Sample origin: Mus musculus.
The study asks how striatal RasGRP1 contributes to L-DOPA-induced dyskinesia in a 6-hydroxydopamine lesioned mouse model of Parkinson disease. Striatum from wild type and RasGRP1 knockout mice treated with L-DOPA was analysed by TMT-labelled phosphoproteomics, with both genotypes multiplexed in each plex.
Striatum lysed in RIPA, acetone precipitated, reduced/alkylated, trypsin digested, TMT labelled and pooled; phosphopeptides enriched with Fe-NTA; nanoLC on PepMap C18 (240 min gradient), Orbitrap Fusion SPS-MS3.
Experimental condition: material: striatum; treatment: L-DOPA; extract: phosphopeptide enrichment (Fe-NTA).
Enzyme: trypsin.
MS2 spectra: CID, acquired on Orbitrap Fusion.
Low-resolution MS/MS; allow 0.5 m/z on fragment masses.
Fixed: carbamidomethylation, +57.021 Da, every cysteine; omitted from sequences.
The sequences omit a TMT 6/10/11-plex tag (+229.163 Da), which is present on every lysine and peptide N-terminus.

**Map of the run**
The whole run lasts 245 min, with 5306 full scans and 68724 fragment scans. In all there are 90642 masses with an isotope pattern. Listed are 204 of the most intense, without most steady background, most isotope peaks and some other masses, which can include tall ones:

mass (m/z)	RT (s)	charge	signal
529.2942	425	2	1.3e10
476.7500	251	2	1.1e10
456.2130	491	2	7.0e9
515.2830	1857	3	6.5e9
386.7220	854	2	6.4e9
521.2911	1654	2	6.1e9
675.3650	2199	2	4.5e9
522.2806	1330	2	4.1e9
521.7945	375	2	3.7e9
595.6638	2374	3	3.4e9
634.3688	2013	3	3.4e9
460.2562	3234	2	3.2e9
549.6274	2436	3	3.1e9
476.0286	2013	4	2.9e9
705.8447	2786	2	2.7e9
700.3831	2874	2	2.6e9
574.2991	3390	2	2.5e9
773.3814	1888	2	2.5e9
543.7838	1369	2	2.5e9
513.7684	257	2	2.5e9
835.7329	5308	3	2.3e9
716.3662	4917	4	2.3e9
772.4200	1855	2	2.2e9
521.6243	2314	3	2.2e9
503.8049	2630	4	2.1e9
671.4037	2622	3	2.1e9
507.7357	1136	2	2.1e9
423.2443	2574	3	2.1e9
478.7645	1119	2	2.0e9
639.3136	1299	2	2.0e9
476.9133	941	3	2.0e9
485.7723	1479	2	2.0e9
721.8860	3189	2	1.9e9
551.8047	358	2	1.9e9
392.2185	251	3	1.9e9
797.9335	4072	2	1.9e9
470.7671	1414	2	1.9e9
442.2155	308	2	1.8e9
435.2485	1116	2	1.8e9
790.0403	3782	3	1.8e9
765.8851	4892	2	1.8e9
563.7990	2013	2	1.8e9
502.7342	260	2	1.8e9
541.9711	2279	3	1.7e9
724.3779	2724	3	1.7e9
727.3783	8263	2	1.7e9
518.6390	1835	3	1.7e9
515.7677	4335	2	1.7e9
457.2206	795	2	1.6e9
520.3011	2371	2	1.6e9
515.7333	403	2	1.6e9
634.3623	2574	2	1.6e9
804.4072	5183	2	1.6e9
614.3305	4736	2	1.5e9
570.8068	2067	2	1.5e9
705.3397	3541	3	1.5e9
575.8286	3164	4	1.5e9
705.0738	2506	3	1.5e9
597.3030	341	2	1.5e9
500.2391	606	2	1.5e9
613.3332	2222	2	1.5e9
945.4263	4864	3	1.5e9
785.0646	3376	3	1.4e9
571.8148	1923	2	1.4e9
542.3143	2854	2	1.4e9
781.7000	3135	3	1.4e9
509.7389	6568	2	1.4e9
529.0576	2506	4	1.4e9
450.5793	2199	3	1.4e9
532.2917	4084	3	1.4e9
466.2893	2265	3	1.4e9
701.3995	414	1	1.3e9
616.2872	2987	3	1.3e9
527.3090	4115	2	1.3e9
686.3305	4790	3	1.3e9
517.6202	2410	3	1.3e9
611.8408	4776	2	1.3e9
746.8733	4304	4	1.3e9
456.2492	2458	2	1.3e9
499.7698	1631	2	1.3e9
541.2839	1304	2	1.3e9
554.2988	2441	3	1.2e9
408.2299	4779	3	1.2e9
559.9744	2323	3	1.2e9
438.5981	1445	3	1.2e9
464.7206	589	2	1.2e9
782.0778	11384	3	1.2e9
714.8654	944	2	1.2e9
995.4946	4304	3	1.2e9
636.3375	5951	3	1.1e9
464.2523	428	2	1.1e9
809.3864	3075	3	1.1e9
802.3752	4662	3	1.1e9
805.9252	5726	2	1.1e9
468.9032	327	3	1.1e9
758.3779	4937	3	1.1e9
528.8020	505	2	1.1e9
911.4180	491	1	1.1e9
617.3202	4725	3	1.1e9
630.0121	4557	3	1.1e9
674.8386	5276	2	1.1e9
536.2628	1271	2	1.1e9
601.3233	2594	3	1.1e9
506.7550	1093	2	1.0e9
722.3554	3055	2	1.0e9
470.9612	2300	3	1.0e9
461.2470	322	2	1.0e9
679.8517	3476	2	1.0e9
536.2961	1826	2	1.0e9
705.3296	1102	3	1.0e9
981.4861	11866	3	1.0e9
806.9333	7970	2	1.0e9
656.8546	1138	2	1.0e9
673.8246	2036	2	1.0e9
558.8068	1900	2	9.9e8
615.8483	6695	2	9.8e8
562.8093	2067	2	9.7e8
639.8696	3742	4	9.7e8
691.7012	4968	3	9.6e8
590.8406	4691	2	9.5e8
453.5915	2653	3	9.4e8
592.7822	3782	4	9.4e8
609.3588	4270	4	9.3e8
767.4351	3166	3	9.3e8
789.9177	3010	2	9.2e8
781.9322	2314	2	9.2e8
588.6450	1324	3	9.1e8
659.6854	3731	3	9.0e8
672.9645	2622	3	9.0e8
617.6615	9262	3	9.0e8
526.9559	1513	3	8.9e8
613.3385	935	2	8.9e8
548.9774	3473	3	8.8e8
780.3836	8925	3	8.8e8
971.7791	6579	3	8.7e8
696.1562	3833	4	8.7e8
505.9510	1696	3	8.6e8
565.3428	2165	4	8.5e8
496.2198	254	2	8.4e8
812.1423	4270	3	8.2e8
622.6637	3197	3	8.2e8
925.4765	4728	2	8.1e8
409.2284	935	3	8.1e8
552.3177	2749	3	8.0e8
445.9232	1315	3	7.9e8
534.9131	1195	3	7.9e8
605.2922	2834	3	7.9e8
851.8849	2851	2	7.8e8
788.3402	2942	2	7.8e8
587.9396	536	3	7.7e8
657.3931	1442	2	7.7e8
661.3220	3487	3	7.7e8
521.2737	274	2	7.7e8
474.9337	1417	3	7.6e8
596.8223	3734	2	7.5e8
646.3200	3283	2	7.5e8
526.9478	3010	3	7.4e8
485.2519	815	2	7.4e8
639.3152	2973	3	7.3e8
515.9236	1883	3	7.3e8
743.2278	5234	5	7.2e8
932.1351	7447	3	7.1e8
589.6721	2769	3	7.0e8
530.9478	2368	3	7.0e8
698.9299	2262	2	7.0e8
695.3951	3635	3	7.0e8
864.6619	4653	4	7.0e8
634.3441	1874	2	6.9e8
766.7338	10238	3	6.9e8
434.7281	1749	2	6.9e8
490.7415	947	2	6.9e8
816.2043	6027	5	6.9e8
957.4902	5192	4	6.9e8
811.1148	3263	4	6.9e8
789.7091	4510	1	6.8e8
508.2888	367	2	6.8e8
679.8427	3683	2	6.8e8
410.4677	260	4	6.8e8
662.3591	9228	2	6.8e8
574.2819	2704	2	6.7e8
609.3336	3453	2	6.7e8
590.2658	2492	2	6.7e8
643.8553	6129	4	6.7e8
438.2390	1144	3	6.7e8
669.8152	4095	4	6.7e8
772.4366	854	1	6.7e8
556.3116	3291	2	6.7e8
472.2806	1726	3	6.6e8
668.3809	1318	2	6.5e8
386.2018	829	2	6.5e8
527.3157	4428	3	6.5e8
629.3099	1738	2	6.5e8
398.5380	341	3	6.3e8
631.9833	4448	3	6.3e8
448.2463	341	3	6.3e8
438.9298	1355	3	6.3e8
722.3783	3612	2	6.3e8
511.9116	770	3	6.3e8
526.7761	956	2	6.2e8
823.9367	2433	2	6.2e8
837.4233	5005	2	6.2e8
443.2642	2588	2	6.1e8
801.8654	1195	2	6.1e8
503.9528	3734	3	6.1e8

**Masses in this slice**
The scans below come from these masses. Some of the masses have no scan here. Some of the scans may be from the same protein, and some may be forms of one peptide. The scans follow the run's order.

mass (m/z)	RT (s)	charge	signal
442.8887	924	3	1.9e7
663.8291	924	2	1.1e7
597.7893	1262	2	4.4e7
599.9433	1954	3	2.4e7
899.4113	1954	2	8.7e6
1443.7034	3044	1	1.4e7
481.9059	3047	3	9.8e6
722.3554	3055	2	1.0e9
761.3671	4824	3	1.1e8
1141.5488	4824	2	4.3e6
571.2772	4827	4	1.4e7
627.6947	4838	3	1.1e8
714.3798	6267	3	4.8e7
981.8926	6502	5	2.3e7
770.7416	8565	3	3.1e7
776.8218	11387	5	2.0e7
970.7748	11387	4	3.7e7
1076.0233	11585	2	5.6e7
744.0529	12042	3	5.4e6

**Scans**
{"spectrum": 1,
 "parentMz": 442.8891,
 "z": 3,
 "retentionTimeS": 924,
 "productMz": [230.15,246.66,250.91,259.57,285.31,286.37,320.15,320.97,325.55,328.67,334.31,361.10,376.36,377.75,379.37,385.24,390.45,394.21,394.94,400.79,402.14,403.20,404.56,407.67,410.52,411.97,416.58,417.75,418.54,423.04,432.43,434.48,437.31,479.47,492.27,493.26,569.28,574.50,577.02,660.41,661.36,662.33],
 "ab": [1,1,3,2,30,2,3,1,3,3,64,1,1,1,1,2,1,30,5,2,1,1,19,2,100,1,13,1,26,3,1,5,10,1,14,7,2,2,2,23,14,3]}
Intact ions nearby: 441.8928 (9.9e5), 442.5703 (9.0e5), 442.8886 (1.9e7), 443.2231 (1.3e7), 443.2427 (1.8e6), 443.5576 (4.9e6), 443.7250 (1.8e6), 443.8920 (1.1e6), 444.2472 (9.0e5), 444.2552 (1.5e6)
Leading candidate: NRS[Phospho]PAPGYR [probable]
Assignments:
m/z 660.41: y6
m/z 328.67: y8+++
m/z 250.91: b2++
m/z 418.54: b5++
m/z 320.15: y2-H2O
m/z 569.28: b3-H3PO4
m/z 285.31: b3-H3PO4++
m/z 492.27: y4 or y8++
m/z 410.52: precursor-H3PO4+++
m/z 437.31: precursor-H2O+++

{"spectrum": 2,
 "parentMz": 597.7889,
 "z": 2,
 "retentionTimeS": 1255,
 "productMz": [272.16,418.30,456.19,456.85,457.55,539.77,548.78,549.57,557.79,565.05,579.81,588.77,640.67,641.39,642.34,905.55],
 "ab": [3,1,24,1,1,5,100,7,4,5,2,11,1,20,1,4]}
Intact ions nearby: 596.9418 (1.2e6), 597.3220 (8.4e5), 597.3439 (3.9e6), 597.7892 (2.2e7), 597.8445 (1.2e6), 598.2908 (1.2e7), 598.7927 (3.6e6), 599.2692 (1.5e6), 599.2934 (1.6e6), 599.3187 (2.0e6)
Leading candidate: TSPGS[Phospho]PSPR [favoured]; or TSPGSPS[Phospho]PR [outside chance]
Assignments (top candidate):
m/z 272.16: y2
m/z 456.19: y4
m/z 418.30: b2
m/z 641.39: b5-H3PO4
m/z 905.55: b7-H2O
m/z 548.78: precursor-H3PO4++
m/z 588.77: precursor-H2O++
m/z 642.34: b5-H3PO4 M+1

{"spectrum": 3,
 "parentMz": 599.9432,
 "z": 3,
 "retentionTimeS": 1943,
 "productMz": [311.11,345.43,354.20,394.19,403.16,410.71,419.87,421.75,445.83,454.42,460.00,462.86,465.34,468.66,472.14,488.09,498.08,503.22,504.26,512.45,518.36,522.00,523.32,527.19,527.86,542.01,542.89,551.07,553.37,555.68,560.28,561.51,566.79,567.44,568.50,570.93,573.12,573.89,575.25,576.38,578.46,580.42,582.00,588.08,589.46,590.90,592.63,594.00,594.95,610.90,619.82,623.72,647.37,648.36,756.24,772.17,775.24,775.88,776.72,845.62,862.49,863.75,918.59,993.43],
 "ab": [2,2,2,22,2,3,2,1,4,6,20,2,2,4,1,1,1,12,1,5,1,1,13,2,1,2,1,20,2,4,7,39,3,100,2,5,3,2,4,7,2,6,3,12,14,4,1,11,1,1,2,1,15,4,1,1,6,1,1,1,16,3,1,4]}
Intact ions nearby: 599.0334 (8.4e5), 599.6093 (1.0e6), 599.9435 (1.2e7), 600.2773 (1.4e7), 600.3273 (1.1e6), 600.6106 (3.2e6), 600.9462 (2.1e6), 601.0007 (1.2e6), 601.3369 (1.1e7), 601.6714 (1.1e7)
Leading candidate: SHS[Phospho]PSMSQSGSQLR [probable]; or S[Phospho]HSPSMSQSGSQLR [outside chance]
Assignments (top candidate):
m/z 503.22: y4
m/z 560.28: y5
m/z 647.37: y6
m/z 775.24: y7
m/z 862.49: y8
m/z 993.43: y9
m/z 589.46: y11++
m/z 403.16: b5++
m/z 468.66: b6++
m/z 576.38: b8++
m/z 619.82: b9++
m/z 523.32: b3-H3PO4
m/z 394.19: b5-H2O++
m/z 570.93: b9-H3PO4++
m/z 567.44: precursor-H3PO4+++
m/z 594.00: precursor-H2O+++
m/z 504.26: y4 M+1

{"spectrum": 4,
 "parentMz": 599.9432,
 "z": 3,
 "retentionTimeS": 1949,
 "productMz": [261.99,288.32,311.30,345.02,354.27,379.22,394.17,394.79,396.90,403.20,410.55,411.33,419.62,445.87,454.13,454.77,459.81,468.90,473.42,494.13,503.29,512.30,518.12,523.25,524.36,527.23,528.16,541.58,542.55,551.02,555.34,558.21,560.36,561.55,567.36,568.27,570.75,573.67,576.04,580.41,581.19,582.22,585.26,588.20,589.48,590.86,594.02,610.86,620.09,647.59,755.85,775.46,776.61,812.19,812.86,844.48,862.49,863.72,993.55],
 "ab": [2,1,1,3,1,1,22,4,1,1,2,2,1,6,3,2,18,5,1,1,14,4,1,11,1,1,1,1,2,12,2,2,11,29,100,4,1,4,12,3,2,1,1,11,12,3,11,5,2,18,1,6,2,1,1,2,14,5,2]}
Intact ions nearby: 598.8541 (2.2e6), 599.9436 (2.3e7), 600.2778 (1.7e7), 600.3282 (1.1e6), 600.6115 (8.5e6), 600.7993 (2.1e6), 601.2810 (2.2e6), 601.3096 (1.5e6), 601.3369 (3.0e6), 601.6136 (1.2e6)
The same precursor as scan 3 and at about the same time. The peaks in common include scan 3's b6++, b8++, y4, y5, y7, y8, y9 and y11++.
Leading candidate: SHS[Phospho]PSMSQSGSQLR [favoured]; or S[Phospho]HSPSMSQSGSQLR [outside chance]; or SHSPS[Phospho]MSQSGSQLR [outside chance]
Assignments (top candidate):
m/z 503.29: y4
m/z 560.36: y5
m/z 775.46: y7
m/z 862.49: y8
m/z 993.55: y9
m/z 589.48: y11++
m/z 468.90: b6++
m/z 512.30: b7++
m/z 576.04: b8++
m/z 580.41: y11-H2O++
m/z 523.25: b3-H3PO4
m/z 394.17: b5-H2O++
m/z 459.81: b6-H2O++
m/z 610.86: b9-H2O++
m/z 567.36: precursor-H3PO4+++
m/z 594.02: precursor-H2O+++
m/z 524.36: b3-H3PO4 M+1
m/z 776.61: y7 M+1

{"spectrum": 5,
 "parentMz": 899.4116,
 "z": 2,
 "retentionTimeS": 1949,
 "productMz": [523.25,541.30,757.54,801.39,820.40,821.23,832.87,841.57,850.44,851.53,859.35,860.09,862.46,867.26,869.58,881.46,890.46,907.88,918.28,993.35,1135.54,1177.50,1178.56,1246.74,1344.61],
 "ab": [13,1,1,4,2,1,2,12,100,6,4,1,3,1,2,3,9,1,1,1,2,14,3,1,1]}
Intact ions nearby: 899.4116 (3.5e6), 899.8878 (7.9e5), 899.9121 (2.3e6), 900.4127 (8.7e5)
Leading candidate: SHS[Phospho]PSMSQSGSQLR [probable]
Assignments:
m/z 862.46: y8
m/z 1177.50: y11
m/z 523.25: b3-H3PO4
m/z 850.44: precursor-H3PO4++
m/z 890.46: precursor-H2O++
m/z 1178.56: y11 M+1

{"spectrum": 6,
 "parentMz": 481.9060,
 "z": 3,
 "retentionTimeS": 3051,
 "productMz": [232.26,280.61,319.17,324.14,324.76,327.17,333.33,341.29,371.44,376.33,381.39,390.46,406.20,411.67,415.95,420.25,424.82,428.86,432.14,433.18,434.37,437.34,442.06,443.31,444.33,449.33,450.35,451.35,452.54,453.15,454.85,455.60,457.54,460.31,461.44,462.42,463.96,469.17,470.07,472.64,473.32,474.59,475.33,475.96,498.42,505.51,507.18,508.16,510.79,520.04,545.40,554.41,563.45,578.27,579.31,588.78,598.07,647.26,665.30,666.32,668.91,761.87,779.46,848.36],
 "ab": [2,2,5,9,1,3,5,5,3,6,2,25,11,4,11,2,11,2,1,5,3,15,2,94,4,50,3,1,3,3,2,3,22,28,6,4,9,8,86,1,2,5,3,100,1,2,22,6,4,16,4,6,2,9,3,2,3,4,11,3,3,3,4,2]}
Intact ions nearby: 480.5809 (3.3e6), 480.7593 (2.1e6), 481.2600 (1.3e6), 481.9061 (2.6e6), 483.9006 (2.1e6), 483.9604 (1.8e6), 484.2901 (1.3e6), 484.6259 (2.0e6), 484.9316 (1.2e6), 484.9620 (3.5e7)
Leading candidate: AIS[Phospho]PTSATSSGR [probable]
Assignments:
m/z 232.26: y2
m/z 319.17: y3
m/z 406.20: y4
m/z 507.18: y5
m/z 578.27: y6
m/z 665.30: y7
m/z 333.33: y7++
m/z 779.46: b5
m/z 390.46: b5++
m/z 520.04: b8++
m/z 324.14: y7-H2O++
m/z 424.82: b6-H2O++
m/z 460.31: b7-H2O++
m/z 449.33: precursor-H3PO4+++
m/z 475.96: precursor-H2O+++
m/z 508.16: y5 M+1
m/z 579.31: y6 M+1
m/z 666.32: y7 M+1

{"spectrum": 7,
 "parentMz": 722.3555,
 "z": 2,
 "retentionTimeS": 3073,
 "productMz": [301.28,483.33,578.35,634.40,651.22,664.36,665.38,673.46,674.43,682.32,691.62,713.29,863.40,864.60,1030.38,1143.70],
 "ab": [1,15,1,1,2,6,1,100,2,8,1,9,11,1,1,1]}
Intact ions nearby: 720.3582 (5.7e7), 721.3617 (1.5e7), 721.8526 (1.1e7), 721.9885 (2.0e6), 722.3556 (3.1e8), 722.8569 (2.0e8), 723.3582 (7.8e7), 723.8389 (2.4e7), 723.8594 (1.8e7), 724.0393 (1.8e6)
Leading candidate: AIS[Phospho]PTSATSSGR [probable]
Assignments:
m/z 578.35: y6
m/z 863.40: y9
m/z 483.33: b3-H3PO4
m/z 673.46: precursor-H3PO4++
m/z 713.29: precursor-H2O++
m/z 864.60: y9 M+1

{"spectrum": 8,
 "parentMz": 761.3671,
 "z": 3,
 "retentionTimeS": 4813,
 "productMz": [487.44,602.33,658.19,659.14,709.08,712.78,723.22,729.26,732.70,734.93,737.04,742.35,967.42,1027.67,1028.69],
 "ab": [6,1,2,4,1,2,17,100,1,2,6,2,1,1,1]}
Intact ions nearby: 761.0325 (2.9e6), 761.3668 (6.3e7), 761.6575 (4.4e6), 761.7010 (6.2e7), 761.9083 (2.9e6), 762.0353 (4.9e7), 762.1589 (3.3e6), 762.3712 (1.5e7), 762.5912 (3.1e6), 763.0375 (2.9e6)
Leading candidate: RGES[Phospho]LDNLDSQRPGSWR [uncertain]
Assignments:
m/z 487.44: y8++

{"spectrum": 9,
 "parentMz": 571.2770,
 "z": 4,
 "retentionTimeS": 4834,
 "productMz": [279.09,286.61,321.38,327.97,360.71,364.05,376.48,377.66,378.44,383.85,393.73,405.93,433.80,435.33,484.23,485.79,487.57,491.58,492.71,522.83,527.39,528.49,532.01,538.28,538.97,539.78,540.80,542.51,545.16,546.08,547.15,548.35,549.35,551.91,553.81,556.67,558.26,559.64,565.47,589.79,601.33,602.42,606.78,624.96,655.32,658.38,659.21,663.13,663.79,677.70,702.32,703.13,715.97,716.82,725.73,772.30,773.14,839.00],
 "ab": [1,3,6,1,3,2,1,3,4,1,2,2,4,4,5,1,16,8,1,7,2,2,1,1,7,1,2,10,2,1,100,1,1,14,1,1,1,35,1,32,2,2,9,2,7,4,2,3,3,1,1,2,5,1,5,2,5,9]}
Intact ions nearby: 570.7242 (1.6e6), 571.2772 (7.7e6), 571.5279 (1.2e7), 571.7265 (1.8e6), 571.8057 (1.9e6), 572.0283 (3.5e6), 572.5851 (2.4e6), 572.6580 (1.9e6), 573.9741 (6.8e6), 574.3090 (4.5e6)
Leading candidate: RGES[Phospho]LDNLDSQRPGSWR [secure]
Assignments:
m/z 602.42: y5
m/z 487.57: y8++
m/z 601.33: y10++
m/z 658.38: y11++
m/z 715.97: y12++
m/z 655.32: b9++
m/z 321.38: b4-H3PO4++
m/z 377.66: b5-H3PO4++
m/z 435.33: b6-H3PO4++
m/z 606.78: b9-H3PO4++ or b14-NH3+++
m/z 547.15: precursor-H3PO4++++

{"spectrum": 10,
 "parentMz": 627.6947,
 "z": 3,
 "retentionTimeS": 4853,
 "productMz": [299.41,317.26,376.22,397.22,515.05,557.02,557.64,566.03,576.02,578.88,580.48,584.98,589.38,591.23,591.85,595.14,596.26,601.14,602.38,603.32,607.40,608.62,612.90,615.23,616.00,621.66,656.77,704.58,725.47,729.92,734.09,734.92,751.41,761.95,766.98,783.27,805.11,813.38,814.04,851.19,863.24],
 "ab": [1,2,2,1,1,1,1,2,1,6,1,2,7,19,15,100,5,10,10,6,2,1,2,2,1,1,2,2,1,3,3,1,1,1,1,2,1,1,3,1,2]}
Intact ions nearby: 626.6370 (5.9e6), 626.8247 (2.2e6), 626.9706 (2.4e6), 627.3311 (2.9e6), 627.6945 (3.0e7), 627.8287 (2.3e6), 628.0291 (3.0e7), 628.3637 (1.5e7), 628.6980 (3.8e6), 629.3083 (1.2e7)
Leading candidate: not identified

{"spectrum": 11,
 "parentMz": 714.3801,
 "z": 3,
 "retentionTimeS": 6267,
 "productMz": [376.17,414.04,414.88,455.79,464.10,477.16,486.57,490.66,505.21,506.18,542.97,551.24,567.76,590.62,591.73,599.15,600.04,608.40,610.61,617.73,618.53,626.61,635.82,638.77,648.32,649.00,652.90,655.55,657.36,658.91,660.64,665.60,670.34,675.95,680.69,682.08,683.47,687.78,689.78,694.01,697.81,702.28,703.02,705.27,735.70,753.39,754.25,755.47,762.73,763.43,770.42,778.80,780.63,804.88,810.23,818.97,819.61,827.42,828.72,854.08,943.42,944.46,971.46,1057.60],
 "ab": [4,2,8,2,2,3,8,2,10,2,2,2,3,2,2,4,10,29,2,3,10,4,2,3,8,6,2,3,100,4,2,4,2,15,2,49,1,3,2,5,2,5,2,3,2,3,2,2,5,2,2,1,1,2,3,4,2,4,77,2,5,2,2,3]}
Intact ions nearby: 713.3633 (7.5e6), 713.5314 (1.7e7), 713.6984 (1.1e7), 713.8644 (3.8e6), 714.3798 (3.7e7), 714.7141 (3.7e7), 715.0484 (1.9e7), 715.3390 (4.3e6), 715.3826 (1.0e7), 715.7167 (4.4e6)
Leading candidate: SRS[Phospho]TTELNDPLIEK [outside chance]; or SRST[Phospho]TELNDPLIEK [outside chance]; or SRSTT[Phospho]ELNDPLIEK [outside chance]; or S[Phospho]RSTTELNDPLIEK [outside chance]
Assignments (top candidate):
m/z 376.17: y1
m/z 505.21: y2
m/z 618.53: y3
m/z 828.72: y5
m/z 414.88: y5++
m/z 1057.60: y7
m/z 600.04: b8++
m/z 657.36: b9++
m/z 818.97: b12++
m/z 608.40: b9-H3PO4++
m/z 682.08: precursor-H3PO4+++
m/z 506.18: y2 M+1

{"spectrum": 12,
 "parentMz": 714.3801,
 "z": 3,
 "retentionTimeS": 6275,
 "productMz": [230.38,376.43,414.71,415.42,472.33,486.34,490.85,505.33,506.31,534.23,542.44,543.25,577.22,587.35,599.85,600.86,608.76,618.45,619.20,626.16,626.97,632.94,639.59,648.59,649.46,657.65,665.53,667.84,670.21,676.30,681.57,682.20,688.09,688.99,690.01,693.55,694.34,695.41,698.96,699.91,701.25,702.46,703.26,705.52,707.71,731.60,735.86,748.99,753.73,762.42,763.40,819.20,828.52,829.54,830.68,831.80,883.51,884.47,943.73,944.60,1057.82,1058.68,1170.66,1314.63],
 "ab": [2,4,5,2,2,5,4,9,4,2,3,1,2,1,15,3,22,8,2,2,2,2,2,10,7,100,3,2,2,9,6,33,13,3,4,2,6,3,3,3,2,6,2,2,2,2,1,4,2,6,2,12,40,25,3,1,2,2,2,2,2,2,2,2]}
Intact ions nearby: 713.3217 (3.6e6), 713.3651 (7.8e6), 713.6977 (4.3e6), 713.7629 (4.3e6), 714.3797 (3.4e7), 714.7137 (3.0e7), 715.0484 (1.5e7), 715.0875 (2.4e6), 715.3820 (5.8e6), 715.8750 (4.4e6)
Leading candidate: SRST[Phospho]TELNDPLIEK [outside chance]; or SRSTT[Phospho]ELNDPLIEK [outside chance]; or SRS[Phospho]TTELNDPLIEK [outside chance]; or S[Phospho]RSTTELNDPLIEK [outside chance]
Assignments (top candidate):
m/z 376.43: y1
m/z 505.33: y2
m/z 618.45: y3
m/z 828.52: y5
m/z 414.71: y5++
m/z 943.73: y6
m/z 1057.82: y7
m/z 486.34: b6++
m/z 599.85: b8++
m/z 657.65: b9++
m/z 762.42: b11++
m/z 819.20: b12++
m/z 883.51: b13++
m/z 542.44: b3-H2O
m/z 608.76: b9-H3PO4++
m/z 648.59: b9-H2O++
m/z 682.20: precursor-H3PO4+++
m/z 506.31: y2 M+1
m/z 543.25: b3-H2O M+1
m/z 829.54: y5 M+1
m/z 1058.68: y7 M+1

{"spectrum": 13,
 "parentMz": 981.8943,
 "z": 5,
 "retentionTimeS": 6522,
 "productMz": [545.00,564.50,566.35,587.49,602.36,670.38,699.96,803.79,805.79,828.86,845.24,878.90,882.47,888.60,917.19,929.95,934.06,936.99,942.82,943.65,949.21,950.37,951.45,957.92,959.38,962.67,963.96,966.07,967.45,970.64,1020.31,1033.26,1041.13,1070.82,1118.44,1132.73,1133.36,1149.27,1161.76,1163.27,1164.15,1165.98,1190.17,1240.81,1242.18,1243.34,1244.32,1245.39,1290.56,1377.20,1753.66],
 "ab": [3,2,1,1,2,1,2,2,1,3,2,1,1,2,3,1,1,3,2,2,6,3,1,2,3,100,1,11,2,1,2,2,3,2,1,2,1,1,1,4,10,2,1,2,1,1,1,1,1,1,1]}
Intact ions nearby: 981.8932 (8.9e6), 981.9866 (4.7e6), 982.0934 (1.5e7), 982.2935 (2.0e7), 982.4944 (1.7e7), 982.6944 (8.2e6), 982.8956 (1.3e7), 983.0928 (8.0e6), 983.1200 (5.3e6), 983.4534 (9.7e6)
Leading candidate: RTSSIADEGTYTLDSILRQLNSFHS[Phospho]VMCQHGM[Oxidation]DPELIK as its M+1 isotope [outside chance]; or RTSSIADEGTYTLDSILRQLNS[Phospho]FHSVMCQHGM[Oxidation]DPELIK as its M+1 isotope [outside chance]; or RTSSIADEGTYTLDS[Phospho]ILRQLNSFHSVMCQHGM[Oxidation]DPELIK as its M+1 isotope [outside chance]
Assignments (top candidate):
m/z 943.65: y6

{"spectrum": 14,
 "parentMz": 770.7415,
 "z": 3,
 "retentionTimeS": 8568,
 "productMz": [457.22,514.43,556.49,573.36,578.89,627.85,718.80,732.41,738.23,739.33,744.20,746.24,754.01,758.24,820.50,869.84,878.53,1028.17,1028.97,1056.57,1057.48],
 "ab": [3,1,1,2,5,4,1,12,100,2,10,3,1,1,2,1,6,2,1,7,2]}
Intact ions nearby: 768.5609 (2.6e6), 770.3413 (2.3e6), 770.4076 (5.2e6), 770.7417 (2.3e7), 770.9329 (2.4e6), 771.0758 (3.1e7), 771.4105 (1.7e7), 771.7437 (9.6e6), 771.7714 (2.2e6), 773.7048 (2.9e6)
Leading candidate: SAS[Phospho]VNKEPICLPGIMR [uncertain]; or S[Phospho]ASVNKEPICLPGIMR [outside chance]
Assignments (top candidate):
m/z 1056.57: y9
m/z 878.53: y13++
m/z 732.41: b9++
m/z 457.22: b3-H3PO4
m/z 578.89: b7-H3PO4++
m/z 738.23: precursor-H3PO4+++
m/z 1057.48: y9 M+1

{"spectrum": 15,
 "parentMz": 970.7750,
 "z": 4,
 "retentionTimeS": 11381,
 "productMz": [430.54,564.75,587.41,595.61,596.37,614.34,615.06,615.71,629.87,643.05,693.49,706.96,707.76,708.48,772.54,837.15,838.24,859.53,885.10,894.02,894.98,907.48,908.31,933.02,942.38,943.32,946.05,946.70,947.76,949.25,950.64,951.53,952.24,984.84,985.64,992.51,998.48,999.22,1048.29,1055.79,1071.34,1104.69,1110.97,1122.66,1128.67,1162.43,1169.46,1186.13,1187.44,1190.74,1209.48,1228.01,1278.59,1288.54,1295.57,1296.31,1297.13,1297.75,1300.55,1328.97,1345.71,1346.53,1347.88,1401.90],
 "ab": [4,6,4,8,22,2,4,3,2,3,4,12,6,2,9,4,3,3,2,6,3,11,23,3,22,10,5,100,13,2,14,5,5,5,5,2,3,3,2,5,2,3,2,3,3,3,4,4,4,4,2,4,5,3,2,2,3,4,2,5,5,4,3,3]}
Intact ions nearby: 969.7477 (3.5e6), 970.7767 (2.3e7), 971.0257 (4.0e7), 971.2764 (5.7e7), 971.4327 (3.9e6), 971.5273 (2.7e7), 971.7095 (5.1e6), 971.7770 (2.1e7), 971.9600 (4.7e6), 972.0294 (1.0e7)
Leading candidate: KIGELEVGQMENIS[Phospho]PGQIIDEPIRPVNIPR [secure]
Assignments:
m/z 1190.74: y10
m/z 907.48: y16++
m/z 1104.69: y19++
m/z 587.41: b1
m/z 1128.67: b6
m/z 706.96: b9++
m/z 772.54: b10++
m/z 950.64: b13++
m/z 1345.71: b20++
m/z 942.38: y17-H3PO4++
m/z 946.70: precursor-H3PO4++++

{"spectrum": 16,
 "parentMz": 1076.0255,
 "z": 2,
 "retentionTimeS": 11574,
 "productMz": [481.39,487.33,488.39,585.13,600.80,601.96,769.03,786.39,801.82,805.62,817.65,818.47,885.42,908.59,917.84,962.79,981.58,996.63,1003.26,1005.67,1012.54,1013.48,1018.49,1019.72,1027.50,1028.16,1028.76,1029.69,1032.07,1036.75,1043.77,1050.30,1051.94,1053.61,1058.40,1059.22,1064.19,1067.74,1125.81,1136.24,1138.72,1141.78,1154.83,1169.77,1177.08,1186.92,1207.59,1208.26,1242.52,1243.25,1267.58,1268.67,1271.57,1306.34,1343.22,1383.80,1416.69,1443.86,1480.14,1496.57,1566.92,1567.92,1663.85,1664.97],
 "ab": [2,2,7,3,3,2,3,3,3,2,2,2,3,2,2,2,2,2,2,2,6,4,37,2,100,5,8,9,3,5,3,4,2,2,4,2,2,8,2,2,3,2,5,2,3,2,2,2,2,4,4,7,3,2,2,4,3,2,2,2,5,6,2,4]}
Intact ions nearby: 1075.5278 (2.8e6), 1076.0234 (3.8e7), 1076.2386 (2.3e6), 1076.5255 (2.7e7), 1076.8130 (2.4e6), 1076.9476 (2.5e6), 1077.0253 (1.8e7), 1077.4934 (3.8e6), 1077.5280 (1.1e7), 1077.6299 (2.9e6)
Leading candidate: TSS[Phospho]IADEGTYTLDSILR [favoured]; or TS[Phospho]SIADEGTYTLDSILR [outside chance]; or T[Phospho]SSIADEGTYTLDSILR [outside chance]
Assignments (top candidate):
m/z 488.39: y4
m/z 1138.72: y10
m/z 1267.58: y11
m/z 1566.92: y14
m/z 1663.85: b13
m/z 487.33: b3-H3PO4
m/z 786.39: b6-H3PO4
m/z 1027.50: precursor-H3PO4++
m/z 1567.92: y14 M+1

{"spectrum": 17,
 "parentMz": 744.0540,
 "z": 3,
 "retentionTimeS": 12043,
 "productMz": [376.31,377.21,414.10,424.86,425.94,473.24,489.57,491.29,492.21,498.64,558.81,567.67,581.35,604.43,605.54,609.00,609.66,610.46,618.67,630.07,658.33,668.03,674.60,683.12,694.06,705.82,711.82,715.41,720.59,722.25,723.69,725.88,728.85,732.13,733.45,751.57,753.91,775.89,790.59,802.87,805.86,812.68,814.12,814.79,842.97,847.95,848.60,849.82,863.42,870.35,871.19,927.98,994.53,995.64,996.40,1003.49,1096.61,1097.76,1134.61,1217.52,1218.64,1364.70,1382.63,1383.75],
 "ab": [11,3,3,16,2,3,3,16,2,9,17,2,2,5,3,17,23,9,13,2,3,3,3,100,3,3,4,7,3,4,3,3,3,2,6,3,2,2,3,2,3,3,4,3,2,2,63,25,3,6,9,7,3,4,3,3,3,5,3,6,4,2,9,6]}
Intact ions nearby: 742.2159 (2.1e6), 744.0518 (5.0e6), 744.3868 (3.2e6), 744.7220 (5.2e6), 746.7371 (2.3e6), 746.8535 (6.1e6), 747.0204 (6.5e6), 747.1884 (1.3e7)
Leading candidate: S[Phospho]PEPEATLTFPFLDK [favoured]; or SPEPEAT[Phospho]LTFPFLDK [outside chance]
Assignments (top candidate):
m/z 376.31: y1
m/z 491.29: y2
m/z 604.43: y3
m/z 751.57: y4
m/z 848.60: y5
m/z 424.86: y5++
m/z 995.64: y6
m/z 498.64: y6++
m/z 1096.61: y7
m/z 1134.61: b8
m/z 618.67: b9++
m/z 1382.63: b10
m/z 927.98: b14++
m/z 733.45: y4-H2O
m/z 1003.49: b7-H2O
m/z 558.81: b8-H2O++
m/z 1364.70: b10-H2O
m/z 683.12: b10-H2O++ or y10-NH3++
m/z 377.21: y1 M+1
m/z 492.21: y2 M+1
m/z 1383.75: b10 M+1

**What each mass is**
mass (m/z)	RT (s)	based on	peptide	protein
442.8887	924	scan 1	NRS[Phospho]PAPGYR	Lmo7
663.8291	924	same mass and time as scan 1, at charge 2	NRS[Phospho]PAPGYR	Lmo7
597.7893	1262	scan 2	TSPGS[Phospho]PSPR (site uncertain)	Lmo7
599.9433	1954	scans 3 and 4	SHS[Phospho]PSMSQSGSQLR (site uncertain)	Lmo7
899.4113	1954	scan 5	SHS[Phospho]PSMSQSGSQLR	Lmo7
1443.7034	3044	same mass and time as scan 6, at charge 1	AIS[Phospho]PTSATSSGR	Myo5a
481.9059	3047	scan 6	AIS[Phospho]PTSATSSGR	Myo5a
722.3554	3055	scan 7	AIS[Phospho]PTSATSSGR	Myo5a
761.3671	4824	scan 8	RGES[Phospho]LDNLDSQRPGSWR (uncertain)	Lmo7, if the peptide is right
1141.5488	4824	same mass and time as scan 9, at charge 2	RGES[Phospho]LDNLDSQRPGSWR	Lmo7
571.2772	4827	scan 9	RGES[Phospho]LDNLDSQRPGSWR	Lmo7
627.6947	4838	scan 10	unknown	-
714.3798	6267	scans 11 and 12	SRS[Phospho]TTELNDPLIEK (site uncertain)	Lmo7
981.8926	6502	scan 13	RTSSIADEGTYTLDSILRQLNSFHS[Phospho]VMCQHGM[Oxidation]DPELIK as its M+1 isotope (only a guess)	Myo5a, if the peptide is right
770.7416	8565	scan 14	SAS[Phospho]VNKEPICLPGIMR (site uncertain)	Lmo7
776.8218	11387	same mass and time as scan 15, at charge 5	KIGELEVGQMENIS[Phospho]PGQIIDEPIRPVNIPR	Myo5a
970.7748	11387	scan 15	KIGELEVGQMENIS[Phospho]PGQIIDEPIRPVNIPR	Myo5a
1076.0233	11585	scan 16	TSS[Phospho]IADEGTYTLDSILR (site uncertain)	Myo5a
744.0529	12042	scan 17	S[Phospho]PEPEATLTFPFLDK (site uncertain)	Limch1

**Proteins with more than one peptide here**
- Scans 1, 2, 3, 4, 5, 9, 11, 12 and 14: 6 peptides of LIM domain only 7 (Lmo7, A0AAQ4VMW3). These scans cover residues 437-445, 1458-1471, 1528-1560 and 1612-1634 of its 1713 residues. Scan 8 may belong here too.
- Scans 6, 7, 15 and 16: 3 peptides of Unconventional myosin-Va (Myo5a, Q99104). These scans cover residues 598-609, 1437-1466 and 1648-1664 of its 1853 residues. Scan 13 may belong here too.